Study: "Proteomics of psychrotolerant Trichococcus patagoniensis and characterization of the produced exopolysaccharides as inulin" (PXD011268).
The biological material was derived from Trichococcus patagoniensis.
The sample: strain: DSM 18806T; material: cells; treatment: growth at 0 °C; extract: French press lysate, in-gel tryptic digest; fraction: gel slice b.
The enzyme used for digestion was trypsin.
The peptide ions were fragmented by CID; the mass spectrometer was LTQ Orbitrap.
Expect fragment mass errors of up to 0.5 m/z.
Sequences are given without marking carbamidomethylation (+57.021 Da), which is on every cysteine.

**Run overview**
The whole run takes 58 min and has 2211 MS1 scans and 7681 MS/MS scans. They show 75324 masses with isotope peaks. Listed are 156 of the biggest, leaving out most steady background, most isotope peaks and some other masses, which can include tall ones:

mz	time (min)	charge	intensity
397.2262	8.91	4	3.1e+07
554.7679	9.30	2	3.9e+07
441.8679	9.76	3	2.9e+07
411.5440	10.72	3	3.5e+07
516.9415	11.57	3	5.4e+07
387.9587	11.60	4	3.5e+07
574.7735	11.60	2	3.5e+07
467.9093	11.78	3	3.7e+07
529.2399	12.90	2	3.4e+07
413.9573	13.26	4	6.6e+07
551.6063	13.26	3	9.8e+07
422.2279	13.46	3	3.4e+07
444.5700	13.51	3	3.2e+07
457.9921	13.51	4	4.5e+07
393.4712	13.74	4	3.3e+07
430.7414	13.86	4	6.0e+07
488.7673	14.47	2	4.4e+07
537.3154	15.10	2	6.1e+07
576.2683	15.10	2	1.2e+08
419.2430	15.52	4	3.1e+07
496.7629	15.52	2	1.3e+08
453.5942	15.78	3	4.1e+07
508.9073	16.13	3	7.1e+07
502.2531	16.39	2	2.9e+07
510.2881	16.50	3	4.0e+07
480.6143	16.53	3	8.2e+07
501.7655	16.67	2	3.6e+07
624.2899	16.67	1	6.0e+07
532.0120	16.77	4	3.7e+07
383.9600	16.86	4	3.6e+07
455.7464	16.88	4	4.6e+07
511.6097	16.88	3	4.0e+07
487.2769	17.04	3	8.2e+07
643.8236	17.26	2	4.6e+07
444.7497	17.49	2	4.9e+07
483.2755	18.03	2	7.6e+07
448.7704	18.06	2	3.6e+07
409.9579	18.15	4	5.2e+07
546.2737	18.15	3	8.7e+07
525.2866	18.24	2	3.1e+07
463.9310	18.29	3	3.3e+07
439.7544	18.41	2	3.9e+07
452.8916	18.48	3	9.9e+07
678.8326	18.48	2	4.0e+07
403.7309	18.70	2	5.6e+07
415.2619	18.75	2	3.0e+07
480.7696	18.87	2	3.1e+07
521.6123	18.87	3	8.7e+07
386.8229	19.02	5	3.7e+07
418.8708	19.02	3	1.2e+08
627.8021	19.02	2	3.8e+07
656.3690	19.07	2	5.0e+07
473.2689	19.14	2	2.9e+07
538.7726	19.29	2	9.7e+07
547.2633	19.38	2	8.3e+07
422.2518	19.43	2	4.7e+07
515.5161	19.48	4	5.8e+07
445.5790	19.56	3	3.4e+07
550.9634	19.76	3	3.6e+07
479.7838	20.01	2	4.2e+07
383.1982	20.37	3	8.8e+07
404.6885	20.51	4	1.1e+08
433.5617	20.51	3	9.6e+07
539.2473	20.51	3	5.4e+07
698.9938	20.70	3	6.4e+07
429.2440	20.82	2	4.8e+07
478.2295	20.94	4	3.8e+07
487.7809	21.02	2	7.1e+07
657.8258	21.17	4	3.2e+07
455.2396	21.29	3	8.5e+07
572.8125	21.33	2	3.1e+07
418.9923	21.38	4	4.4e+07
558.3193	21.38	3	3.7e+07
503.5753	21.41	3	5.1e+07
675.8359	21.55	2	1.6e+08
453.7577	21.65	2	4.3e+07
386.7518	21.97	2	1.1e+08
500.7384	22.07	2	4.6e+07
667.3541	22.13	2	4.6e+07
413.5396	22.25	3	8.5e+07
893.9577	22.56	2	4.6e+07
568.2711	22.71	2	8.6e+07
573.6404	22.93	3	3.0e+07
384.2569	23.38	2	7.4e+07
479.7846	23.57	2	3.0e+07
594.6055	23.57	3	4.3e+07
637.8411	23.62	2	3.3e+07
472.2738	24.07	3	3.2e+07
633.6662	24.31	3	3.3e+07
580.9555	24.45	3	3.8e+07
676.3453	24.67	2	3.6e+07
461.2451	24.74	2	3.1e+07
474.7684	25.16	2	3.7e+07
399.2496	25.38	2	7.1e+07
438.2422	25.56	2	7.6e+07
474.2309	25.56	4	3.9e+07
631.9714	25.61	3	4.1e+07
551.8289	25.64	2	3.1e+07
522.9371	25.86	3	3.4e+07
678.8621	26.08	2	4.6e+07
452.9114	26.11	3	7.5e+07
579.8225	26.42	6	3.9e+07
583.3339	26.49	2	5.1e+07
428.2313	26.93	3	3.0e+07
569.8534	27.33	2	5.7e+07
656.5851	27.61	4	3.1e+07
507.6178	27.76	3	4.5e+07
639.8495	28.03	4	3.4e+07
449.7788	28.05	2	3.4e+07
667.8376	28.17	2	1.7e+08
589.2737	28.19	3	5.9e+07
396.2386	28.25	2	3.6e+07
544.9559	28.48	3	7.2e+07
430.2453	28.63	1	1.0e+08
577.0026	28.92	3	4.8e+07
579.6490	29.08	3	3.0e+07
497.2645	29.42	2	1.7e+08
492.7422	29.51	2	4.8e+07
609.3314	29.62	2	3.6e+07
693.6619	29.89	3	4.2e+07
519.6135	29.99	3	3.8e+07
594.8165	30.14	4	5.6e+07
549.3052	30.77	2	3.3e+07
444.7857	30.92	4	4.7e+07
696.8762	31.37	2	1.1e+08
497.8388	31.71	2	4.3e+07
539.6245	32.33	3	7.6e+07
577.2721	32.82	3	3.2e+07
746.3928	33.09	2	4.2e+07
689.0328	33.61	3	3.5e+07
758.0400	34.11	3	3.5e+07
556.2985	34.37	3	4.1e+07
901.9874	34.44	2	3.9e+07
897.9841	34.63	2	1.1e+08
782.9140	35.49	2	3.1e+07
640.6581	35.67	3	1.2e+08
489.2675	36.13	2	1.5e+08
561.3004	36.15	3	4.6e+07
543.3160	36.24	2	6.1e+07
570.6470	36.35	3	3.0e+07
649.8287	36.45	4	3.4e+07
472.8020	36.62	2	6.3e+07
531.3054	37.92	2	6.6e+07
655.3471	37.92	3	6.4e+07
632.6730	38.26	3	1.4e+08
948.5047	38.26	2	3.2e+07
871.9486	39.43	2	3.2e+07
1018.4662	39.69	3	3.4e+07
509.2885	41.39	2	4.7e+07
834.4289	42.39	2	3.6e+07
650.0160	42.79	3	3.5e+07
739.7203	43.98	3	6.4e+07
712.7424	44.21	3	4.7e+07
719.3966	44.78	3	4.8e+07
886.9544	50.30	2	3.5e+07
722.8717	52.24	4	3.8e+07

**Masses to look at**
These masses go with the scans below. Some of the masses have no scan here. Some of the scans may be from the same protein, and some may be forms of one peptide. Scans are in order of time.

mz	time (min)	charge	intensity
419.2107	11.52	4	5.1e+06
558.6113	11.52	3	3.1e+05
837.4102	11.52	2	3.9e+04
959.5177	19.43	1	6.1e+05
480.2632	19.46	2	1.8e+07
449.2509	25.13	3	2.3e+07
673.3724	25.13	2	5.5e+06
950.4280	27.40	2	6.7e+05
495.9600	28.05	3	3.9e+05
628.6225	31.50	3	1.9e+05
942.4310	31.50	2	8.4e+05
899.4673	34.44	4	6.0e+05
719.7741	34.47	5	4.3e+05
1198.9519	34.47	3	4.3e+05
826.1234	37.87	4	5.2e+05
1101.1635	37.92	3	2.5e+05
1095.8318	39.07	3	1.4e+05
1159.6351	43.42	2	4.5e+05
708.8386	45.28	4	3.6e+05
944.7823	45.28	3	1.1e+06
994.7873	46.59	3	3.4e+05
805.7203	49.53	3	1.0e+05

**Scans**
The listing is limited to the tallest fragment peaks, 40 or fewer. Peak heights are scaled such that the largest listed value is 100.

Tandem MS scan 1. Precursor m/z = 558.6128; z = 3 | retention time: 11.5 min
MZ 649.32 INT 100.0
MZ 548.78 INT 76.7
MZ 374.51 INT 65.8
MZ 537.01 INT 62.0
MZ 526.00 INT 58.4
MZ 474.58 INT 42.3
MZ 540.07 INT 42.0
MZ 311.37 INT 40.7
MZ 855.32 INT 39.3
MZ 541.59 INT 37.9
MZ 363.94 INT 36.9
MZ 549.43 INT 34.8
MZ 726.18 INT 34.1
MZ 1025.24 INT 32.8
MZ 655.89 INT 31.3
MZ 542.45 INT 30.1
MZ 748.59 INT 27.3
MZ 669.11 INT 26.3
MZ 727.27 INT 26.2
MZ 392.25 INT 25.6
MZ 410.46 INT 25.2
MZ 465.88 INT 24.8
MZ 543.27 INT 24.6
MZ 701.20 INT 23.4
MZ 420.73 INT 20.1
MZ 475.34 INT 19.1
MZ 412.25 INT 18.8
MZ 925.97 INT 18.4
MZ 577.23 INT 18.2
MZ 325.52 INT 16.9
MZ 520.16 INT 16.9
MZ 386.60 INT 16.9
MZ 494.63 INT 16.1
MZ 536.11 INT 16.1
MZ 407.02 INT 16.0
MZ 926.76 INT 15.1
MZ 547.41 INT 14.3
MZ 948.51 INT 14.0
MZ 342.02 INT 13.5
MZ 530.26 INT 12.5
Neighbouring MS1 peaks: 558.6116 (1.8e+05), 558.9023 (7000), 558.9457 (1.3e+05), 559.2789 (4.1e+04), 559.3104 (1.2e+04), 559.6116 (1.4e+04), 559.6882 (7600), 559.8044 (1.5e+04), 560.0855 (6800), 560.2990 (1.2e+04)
Matches:
#1 RLHEIVAEGGM(+15.99)THHA, 99%
Identified fragments: 669.11 y6 | 726.18 y7 | 855.32 y8 | 1025.24 y10 | 407.02 b3 | 536.11 b4 | 649.32 b5 | 410.46 b7++ | 948.51 b8 | 474.58 b8++ | 655.89 b12++ | 465.88 b8-H2O++ | 363.94 y3 or y7++

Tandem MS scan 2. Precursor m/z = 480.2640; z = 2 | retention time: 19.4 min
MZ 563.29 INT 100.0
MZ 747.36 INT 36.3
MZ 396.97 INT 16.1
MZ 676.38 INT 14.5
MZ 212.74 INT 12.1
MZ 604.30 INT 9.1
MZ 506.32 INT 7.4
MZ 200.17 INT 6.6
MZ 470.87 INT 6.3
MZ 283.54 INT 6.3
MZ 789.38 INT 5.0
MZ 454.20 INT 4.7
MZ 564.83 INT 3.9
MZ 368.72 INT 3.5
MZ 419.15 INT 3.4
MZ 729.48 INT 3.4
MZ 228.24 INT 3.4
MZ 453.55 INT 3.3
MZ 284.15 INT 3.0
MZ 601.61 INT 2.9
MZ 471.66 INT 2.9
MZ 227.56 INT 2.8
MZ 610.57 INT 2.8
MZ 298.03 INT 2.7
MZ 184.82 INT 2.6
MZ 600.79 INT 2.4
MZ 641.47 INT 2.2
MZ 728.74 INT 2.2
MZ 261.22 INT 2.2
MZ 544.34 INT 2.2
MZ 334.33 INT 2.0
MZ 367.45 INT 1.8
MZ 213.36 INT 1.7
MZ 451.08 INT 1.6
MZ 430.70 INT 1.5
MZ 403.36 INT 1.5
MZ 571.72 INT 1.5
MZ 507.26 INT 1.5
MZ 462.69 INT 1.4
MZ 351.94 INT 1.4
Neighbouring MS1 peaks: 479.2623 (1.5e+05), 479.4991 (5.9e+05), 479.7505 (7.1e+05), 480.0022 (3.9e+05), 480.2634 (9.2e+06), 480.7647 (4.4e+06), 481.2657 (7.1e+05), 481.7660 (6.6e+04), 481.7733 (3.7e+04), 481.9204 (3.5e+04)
Matches:
#1 VLALGSEDR, 99%
Identified fragments: 419.15 y3 | 506.32 y4 | 563.29 y5 | 676.38 y6 | 747.36 y7 | 284.15 b3 | 396.97 b4 | 454.20 b5 | 507.26 y4 isotope

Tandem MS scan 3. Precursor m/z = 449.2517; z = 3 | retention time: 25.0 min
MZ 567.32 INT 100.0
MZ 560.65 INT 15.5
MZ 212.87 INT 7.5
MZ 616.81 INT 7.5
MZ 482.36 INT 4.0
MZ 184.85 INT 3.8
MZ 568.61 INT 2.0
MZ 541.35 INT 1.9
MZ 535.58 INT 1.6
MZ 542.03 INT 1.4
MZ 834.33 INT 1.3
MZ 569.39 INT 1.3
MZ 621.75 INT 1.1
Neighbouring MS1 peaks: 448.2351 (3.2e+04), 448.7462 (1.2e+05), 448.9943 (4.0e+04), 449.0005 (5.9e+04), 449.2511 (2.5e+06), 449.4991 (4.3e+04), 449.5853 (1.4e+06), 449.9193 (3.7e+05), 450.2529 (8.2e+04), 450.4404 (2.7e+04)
Matches:
#1 LVGIESLSEKDR, 90%
Identified fragments: 482.36 y8++ | 567.32 y10++ | 616.81 y11++

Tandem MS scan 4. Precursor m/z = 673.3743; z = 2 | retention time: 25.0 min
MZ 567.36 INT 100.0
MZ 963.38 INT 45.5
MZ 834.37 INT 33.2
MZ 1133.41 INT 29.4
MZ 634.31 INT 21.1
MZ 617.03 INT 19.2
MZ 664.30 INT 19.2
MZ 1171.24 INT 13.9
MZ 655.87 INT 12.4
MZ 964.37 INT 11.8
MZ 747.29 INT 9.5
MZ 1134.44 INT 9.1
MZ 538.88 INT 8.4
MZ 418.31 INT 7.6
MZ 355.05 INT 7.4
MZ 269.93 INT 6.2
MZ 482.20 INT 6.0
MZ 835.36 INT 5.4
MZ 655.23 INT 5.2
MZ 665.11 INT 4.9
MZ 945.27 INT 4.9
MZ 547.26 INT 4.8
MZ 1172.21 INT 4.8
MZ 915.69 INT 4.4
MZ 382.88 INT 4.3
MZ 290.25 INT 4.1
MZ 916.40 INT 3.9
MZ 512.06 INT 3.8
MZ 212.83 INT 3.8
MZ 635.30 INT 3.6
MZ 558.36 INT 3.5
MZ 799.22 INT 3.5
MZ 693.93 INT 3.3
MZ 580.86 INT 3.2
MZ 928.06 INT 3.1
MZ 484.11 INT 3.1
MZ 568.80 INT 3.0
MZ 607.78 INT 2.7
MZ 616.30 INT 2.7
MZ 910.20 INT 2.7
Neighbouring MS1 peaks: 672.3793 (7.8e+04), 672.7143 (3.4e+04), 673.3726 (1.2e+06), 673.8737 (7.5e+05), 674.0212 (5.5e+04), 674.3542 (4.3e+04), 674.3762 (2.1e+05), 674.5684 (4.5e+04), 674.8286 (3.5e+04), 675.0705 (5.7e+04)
The same neutral mass as scan 3, at another charge and at about the same time. Recurring here: scan 3's y8++, y10++ and y11++.
Matches:
#1 LVGIESLSEKDR, 99%
Identified fragments: 290.25 y2 | 547.26 y4 | 634.31 y5 | 747.29 y6 | 834.37 y7 | 963.38 y8 | 482.20 y8++ | 538.88 y9++ | 1133.41 y10 | 567.36 y10++ | 617.03 y11++ | 269.93 b3 | 512.06 b5 | 799.22 b8 | 1171.24 b11 | 616.30 y5-H2O | 945.27 y8-H2O | 355.05 a4 | 484.11 a5 | 664.30 prec-H2O++ | 635.30 y5 isotope | 835.36 y7 isotope | 964.37 y8 isotope | 1134.44 y10 isotope | 1172.21 b11 isotope

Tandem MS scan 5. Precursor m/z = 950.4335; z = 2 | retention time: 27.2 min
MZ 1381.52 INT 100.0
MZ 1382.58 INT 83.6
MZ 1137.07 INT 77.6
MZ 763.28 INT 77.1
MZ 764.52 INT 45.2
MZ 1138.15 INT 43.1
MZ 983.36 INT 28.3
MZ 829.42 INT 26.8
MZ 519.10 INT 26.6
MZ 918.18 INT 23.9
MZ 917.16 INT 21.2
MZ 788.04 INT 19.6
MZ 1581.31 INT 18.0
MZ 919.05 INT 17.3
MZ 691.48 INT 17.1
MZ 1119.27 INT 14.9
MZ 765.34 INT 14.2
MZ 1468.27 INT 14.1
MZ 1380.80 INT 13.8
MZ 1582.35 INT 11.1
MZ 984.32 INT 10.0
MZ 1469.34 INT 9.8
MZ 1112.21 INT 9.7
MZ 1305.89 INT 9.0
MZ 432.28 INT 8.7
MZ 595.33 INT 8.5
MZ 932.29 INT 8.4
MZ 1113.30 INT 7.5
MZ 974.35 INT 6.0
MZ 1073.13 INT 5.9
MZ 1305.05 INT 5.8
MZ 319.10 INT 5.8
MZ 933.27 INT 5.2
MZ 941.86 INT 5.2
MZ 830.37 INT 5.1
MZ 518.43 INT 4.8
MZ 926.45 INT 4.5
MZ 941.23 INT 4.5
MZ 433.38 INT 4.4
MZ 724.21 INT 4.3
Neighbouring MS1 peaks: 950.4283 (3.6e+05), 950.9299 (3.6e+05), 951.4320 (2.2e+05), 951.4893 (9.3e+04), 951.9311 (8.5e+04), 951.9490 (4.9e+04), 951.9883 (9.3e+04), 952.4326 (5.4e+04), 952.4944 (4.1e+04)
Matches:
#1 LEEM(+15.99)PGDEGYPAYLGSR, 99%
Identified fragments: 319.10 y3 | 432.28 y4 | 595.33 y5 | 763.28 y7 | 926.45 y8 | 983.36 y9 | 1112.21 y10 | 1381.52 y13 | 691.48 y13++ | 829.42 y15++ | 519.10 b4 | 788.04 b7 | 917.16 b8 | 974.35 b9 | 1137.07 b10 | 1468.27 b13 | 1581.31 b14 | 1119.27 b10-H2O | 941.23 prec-H2O++ | 984.32 y9 isotope | 1113.30 y10 isotope | 1138.15 b10 isotope | 1382.58 y13 isotope | 1469.34 b13 isotope | 1582.35 b14 isotope

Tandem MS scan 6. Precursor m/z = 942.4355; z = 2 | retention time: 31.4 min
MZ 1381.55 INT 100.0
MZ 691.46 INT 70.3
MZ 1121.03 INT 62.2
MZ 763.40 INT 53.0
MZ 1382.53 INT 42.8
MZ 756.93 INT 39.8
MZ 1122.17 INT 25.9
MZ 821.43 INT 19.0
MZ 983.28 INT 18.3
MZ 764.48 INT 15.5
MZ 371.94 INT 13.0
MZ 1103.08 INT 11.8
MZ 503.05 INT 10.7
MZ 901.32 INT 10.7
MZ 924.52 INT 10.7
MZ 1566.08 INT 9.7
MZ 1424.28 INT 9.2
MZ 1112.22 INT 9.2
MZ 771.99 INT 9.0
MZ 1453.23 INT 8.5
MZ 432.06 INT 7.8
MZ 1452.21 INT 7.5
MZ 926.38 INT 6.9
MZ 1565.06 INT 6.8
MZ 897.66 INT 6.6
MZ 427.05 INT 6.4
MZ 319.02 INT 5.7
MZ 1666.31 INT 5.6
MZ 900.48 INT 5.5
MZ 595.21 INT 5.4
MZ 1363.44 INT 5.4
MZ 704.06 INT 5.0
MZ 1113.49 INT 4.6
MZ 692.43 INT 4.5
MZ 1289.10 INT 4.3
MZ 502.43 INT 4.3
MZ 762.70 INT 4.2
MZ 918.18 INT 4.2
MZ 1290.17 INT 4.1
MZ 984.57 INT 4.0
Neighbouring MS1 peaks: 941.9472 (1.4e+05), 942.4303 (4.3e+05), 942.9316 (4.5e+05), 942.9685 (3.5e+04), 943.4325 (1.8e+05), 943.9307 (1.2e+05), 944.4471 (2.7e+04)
Against scan 5, the neutral mass is about 16.00 Da lighter. Recurring here: scan 5's y4, y5, y7, y8, y9, y10, y13 and y13++. Moved by the same mass: that scan's b4 to 503.05, b7 to 771.99, b8 to 901.32, b10 to 1121.03, b13 to 1452.21.
Matches:
#1 LEEMPGDEGYPAYLGSR, 99%
Identified fragments: 319.02 y3 | 432.06 y4 | 595.21 y5 | 763.40 y7 | 926.38 y8 | 983.28 y9 | 1112.22 y10 | 1381.55 y13 | 691.46 y13++ | 756.93 y14++ | 821.43 y15++ | 371.94 b3 | 503.05 b4 | 771.99 b7 | 901.32 b8 | 1121.03 b10 | 1289.10 b12 | 1452.21 b13 | 1363.44 y13-H2O | 1103.08 b10-H2O | 1424.28 a13 | 764.48 y7 isotope | 1122.17 b10 isotope | 1290.17 b12 isotope | 1382.53 y13 isotope

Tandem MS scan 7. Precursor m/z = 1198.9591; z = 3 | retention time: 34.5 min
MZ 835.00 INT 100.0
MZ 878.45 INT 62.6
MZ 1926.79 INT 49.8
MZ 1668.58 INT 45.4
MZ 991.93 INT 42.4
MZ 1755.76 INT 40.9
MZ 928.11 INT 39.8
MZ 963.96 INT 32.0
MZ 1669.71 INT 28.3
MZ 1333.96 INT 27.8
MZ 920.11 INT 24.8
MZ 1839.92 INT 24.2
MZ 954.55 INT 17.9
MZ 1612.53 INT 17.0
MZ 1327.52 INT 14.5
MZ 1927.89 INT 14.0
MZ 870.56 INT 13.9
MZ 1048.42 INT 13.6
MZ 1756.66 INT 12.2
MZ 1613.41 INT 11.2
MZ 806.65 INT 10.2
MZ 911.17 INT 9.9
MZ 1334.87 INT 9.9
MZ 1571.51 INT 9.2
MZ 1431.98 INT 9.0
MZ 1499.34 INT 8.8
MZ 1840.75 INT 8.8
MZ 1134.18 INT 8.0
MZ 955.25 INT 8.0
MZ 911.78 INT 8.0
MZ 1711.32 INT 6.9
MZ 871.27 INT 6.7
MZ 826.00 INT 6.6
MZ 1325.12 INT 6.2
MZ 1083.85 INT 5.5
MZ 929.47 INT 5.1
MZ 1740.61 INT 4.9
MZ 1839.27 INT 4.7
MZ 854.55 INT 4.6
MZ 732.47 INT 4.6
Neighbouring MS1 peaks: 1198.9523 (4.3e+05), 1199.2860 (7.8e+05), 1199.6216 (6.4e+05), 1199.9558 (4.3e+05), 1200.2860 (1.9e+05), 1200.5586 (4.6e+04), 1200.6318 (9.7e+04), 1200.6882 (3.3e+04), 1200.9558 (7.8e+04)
Matches:
#1 VLALGSEDREGSITAIGAVSPPGGDTSEPVTQNTLR, 90%
Identified fragments: 1571.51 y15 | 1668.58 y16 | 1755.76 y17 | 878.45 y17++ | 991.93 y20++ | 1048.42 y21++ | 1083.85 y22++ | 1134.18 y23++ | 1499.34 b15 | 1612.53 b16 | 806.65 b16++ | 1740.61 b18 | 870.56 b18++ | 1839.92 b19 | 920.11 b19++ | 1926.79 b20 | 963.96 b20++ | 1333.96 b28++ | 1431.98 b30++ | 1711.32 b35++ | 1325.12 b28-H2O++ | 835.00 y16++ or b17++ | 911.17 y8-NH3 or b19-H2O++ | 928.11 y18++ or y8 | 1327.52 b13 or y27++ | 1613.41 b16 isotope | 1756.66 y17 isotope | 1840.75 b19 isotope | 1927.89 b20 isotope

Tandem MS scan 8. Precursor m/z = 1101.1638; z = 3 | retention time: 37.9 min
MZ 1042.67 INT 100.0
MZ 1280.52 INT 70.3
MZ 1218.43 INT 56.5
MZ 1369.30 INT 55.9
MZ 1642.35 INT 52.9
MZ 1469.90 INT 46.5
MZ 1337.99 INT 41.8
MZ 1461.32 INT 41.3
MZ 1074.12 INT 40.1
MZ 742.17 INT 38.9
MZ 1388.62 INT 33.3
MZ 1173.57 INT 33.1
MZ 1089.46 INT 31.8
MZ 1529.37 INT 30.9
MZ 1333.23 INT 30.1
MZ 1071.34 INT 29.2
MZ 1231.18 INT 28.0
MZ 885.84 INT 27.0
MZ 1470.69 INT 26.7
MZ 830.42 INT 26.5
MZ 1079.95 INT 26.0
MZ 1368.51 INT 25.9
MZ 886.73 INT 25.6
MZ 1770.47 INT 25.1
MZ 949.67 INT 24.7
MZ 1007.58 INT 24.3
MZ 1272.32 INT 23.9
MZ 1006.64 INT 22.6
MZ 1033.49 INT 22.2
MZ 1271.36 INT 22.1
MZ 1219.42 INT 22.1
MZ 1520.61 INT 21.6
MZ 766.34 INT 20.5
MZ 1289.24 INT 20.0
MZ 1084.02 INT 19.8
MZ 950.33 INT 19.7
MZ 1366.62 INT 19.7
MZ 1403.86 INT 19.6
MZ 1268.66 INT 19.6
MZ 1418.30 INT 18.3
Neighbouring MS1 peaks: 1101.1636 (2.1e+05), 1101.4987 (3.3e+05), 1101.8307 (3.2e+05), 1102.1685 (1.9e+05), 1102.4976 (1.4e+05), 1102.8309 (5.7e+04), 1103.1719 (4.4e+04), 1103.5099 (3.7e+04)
Matches:
#1 M(+15.99)TM(+15.99)AVAESLREDYLQQNAFDDVDTYTSR, 99%
Identified fragments: 742.17 y6 | 1071.34 y9 | 1218.43 y10 | 1289.24 y11 | 830.42 y14++ | 1268.66 y21++ | 1333.23 y22++ | 1368.51 y23++ | 1418.30 y24++ | 1366.62 b12 | 1529.37 b13 | 1642.35 b14 | 1770.47 b15 | 885.84 b15++ | 949.67 b16++ | 1006.64 b17++ | 1042.67 b18++ | 1173.57 b20++ | 1231.18 b21++ | 1280.52 b22++ | 1337.99 b23++ | 1388.62 b24++ | 1469.90 b25++ | 1520.61 b26++ | 1272.32 y11-NH3 | 1033.49 b18-H2O++ | 766.34 y13++ or b7 | 1271.36 y11-H2O or b22-H2O++ | 1219.42 y10 isotope

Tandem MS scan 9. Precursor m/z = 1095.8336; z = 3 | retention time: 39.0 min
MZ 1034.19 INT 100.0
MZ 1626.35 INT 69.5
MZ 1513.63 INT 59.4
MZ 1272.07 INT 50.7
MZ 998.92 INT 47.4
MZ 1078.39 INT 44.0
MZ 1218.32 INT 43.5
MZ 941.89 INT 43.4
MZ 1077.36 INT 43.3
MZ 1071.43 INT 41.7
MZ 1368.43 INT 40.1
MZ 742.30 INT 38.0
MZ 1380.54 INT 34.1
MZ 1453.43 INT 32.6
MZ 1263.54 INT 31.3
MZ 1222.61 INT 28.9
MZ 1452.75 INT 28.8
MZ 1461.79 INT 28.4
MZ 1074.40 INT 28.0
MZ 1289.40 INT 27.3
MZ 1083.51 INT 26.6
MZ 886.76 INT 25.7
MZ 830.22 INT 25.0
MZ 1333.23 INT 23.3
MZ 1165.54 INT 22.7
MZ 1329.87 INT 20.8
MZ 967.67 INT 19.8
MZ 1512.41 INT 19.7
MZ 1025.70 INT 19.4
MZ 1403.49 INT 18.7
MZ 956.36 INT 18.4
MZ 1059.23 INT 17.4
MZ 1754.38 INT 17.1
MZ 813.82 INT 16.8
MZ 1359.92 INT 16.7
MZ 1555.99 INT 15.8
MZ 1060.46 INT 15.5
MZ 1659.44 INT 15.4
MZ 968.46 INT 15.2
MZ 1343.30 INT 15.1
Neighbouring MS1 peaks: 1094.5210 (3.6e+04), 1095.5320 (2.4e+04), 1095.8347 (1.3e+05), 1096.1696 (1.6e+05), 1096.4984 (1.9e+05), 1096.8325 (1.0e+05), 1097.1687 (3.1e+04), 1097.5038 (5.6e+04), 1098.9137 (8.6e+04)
Relative to scan 8, this peptide measures about 15.99 Da lighter. Recurring here: that scan's y6, y9, y10, y11, y14++, y22++ and y23++. Moved by the same mass, divided by the ion's charge: scan 8's b13 to 1513.63, b16++ to 941.89, b17++ to 998.92, b18++ to 1034.19, b20++ to 1165.54.
Matches:
#1 MTM(+15.99)AVAESLREDYLQQNAFDDVDTYTSR, 70%
#2 M(+15.99)TMAVAESLREDYLQQNAFDDVDTYTSR, 30%
Identified fragments (first sequence): 742.30 y6 | 956.36 y8 | 1071.43 y9 | 1218.32 y10 | 1289.40 y11 | 1403.49 y12 | 1659.44 y14 | 830.22 y14++ | 886.76 y15++ | 1333.23 y22++ | 1368.43 y23++ | 1513.63 b13 | 813.82 b14++ | 941.89 b16++ | 998.92 b17++ | 1034.19 b18++ | 1165.54 b20++ | 1329.87 b23++ | 1380.54 b24++ | 1512.41 b26++ | 1555.99 b27++ | 1263.54 b22-H2O++ | 1025.70 y17++ or b18-H2O++

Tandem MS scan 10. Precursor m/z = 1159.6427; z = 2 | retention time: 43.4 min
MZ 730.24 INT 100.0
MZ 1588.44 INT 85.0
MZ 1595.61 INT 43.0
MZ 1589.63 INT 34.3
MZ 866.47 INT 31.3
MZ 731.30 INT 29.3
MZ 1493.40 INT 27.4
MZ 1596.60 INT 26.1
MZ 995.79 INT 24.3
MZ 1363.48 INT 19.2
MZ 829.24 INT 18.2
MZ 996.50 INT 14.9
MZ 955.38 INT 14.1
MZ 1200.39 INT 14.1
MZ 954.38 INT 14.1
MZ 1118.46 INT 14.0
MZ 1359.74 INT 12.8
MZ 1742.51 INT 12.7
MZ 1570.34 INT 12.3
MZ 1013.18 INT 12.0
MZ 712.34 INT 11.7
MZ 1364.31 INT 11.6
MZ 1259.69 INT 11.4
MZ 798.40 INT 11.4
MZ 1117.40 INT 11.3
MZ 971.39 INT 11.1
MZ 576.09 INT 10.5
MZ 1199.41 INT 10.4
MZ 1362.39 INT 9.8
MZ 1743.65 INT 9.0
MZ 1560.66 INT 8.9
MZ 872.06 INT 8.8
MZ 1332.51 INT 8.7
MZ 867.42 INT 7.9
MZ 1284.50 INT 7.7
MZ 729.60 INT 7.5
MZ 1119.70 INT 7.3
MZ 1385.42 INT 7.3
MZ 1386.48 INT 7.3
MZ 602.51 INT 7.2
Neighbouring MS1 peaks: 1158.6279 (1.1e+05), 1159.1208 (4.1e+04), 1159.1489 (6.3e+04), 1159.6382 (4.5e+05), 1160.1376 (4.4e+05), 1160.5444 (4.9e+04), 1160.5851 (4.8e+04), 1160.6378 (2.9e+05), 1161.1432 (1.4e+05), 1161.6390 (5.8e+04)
Matches:
#1 VIDTFFPITKGGAAAVPGPFGAGK, 90%
Identified fragments: 730.24 y8 | 829.24 y9 | 971.39 y11 | 1284.50 y15 | 1385.42 y16 | 1595.61 y18 | 798.40 y18++ | 995.79 y21++ | 1588.44 b16 | 1560.66 a16 | 576.09 y6 or b5 | 872.06 y19++ or b18++ | 1742.51 y19 or b18 | 731.30 y8 isotope | 1386.48 y16 isotope | 1589.63 b16 isotope | 1596.60 y18 isotope

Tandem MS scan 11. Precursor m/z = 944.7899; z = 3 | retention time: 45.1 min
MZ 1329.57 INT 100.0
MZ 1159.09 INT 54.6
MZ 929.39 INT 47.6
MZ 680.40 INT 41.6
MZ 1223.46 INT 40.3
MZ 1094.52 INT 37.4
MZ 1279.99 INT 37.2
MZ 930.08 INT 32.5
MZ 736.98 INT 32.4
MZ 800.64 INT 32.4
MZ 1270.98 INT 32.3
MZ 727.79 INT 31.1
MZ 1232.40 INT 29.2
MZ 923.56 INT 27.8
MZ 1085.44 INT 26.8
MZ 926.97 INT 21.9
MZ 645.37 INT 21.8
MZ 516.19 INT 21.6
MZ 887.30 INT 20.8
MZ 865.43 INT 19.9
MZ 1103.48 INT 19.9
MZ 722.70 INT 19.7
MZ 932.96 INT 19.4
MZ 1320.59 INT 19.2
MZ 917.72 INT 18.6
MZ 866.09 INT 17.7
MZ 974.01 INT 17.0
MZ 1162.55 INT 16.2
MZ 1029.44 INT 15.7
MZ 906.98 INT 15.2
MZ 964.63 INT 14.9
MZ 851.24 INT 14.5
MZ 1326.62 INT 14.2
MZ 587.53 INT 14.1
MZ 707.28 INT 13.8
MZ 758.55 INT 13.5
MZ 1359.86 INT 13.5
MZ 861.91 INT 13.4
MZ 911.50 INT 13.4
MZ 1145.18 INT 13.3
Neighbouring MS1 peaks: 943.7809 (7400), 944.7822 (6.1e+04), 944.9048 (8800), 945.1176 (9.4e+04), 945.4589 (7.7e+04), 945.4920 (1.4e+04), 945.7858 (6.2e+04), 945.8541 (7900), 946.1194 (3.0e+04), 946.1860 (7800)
Matches:
#1 WSEM(+15.99)VQHAM(+15.99)NLLQEESELEEIVR, 99%
Identified fragments: 516.19 y4 | 645.37 y5 | 758.55 y6 | 887.30 y7 | 1103.48 y9 | 1232.40 y10 | 851.24 y14++ | 680.40 b11++ | 736.98 b12++ | 800.64 b13++ | 865.43 b14++ | 930.08 b15++ | 1094.52 b18++ | 1159.09 b19++ | 1223.46 b20++ | 1329.57 b22++ | 727.79 b12-H2O++ | 1320.59 b22-H2O++ | 1085.44 y9-H2O or b18-H2O++ | 1270.98 b21-H2O++ or y21-H2O++ | 1279.99 y21++ or b21++

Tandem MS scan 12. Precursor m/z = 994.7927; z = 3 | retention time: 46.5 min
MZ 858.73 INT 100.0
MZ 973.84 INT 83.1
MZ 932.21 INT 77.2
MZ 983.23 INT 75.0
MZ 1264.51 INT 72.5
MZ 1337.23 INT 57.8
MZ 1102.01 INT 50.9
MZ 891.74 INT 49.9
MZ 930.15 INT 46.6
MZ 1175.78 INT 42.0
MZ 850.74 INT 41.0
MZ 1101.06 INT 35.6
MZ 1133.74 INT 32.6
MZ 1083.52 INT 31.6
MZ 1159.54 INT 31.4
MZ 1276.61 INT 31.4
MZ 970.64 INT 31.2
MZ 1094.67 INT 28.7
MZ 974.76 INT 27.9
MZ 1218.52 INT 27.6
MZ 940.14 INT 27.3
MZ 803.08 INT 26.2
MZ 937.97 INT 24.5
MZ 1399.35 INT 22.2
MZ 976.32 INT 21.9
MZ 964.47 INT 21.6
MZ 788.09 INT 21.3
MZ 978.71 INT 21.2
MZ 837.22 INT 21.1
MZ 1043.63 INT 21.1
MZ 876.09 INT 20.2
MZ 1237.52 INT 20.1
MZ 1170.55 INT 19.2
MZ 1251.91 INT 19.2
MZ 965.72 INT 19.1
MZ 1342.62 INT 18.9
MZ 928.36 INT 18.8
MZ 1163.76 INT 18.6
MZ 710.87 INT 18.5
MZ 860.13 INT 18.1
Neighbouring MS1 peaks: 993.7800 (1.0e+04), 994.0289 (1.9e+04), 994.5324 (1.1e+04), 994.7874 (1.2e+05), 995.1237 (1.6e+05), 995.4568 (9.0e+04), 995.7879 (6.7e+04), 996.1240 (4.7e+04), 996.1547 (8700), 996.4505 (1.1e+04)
Matches:
#1 GNEM(+15.99)TDVLNEFPELIDPNTGESLM(+15.99)ER, 60%
Identified fragments: 837.22 y7 | 1264.51 y11 | 858.73 y15++ | 932.21 y16++ | 860.13 b15++ | 1102.01 b20++

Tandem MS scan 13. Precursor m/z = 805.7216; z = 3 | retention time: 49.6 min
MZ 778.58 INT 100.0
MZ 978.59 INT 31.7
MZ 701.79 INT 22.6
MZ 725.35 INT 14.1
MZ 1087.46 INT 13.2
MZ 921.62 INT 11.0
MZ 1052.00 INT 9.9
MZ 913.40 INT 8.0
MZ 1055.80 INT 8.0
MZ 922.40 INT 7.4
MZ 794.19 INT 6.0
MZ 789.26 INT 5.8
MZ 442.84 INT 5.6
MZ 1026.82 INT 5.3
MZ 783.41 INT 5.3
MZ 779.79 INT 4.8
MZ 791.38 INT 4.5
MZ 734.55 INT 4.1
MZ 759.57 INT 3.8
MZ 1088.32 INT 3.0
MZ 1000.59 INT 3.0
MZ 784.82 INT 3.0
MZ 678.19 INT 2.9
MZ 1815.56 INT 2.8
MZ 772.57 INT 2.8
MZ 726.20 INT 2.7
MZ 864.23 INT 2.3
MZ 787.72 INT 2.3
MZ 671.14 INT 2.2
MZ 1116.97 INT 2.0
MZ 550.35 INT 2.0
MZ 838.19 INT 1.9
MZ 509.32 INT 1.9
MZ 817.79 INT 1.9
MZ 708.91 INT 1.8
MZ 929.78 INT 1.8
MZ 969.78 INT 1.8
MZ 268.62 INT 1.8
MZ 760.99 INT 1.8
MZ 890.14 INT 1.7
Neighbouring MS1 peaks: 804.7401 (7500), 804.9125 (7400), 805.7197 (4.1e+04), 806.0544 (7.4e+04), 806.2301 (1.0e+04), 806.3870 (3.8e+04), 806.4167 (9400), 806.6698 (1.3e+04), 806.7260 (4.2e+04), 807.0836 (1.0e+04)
Matches:
#1 QLAM(+15.99)LDM(+15.99)ILDFETEAREAMR, 90%
Identified fragments: 678.19 y11++ | 734.55 y12++ | 791.38 y13++ | 864.23 y14++ | 921.62 y15++ | 978.59 y16++ | 1052.00 y17++ | 701.79 y17+++ | 1087.46 y18++ | 1055.80 b18++ | 725.35 y12-H2O++ or y18+++

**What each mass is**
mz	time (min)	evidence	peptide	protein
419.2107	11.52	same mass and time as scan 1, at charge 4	RLHEIVAEGGM(+15.99)THHA	atpA
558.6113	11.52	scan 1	RLHEIVAEGGM(+15.99)THHA	atpA
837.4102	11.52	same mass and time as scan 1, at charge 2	RLHEIVAEGGM(+15.99)THHA	atpA
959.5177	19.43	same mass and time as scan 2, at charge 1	VLALGSEDR	atpA
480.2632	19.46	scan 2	VLALGSEDR	atpA
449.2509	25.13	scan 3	LVGIESLSEKDR	atpA
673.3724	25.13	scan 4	LVGIESLSEKDR	atpA
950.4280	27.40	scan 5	LEEM(+15.99)PGDEGYPAYLGSR	atpA
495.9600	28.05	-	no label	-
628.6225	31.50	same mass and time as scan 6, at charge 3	LEEMPGDEGYPAYLGSR	atpA
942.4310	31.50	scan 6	LEEMPGDEGYPAYLGSR	atpA
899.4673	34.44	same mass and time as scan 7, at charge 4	VLALGSEDREGSITAIGAVSPPGGDTSEPVTQNTLR	atpA
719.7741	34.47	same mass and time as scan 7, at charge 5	VLALGSEDREGSITAIGAVSPPGGDTSEPVTQNTLR	atpA
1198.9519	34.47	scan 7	VLALGSEDREGSITAIGAVSPPGGDTSEPVTQNTLR	atpA
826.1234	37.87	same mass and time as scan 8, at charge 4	M(+15.99)TM(+15.99)AVAESLREDYLQQNAFDDVDTYTSR	atpA
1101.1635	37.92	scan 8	M(+15.99)TM(+15.99)AVAESLREDYLQQNAFDDVDTYTSR	atpA
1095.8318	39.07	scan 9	MTM(+15.99)AVAESLREDYLQQNAFDDVDTYTSR (site uncertain)	atpA
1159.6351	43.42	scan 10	VIDTFFPITKGGAAAVPGPFGAGK	atpA
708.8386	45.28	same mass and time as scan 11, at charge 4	WSEM(+15.99)VQHAM(+15.99)NLLQEESELEEIVR	atpA
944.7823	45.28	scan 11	WSEM(+15.99)VQHAM(+15.99)NLLQEESELEEIVR	atpA
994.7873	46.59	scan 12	GNEM(+15.99)TDVLNEFPELIDPNTGESLM(+15.99)ER (uncertain)	atpA, if the peptide is right
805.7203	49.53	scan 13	QLAM(+15.99)LDM(+15.99)ILDFETEAREAMR	atpA

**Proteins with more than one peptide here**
- Scans 1, 2, 3, 4, 5, 6, 7, 8, 9, 10, 11 and 13: 9 peptides of V-type ATP synthase alpha chain (atpA, A0A2T5IRF4). These scans cover residues 215-238, 345-361, 372-407, 453-515, 518-537 and 580-594 of its 594 residues. Scan 12 may belong here too.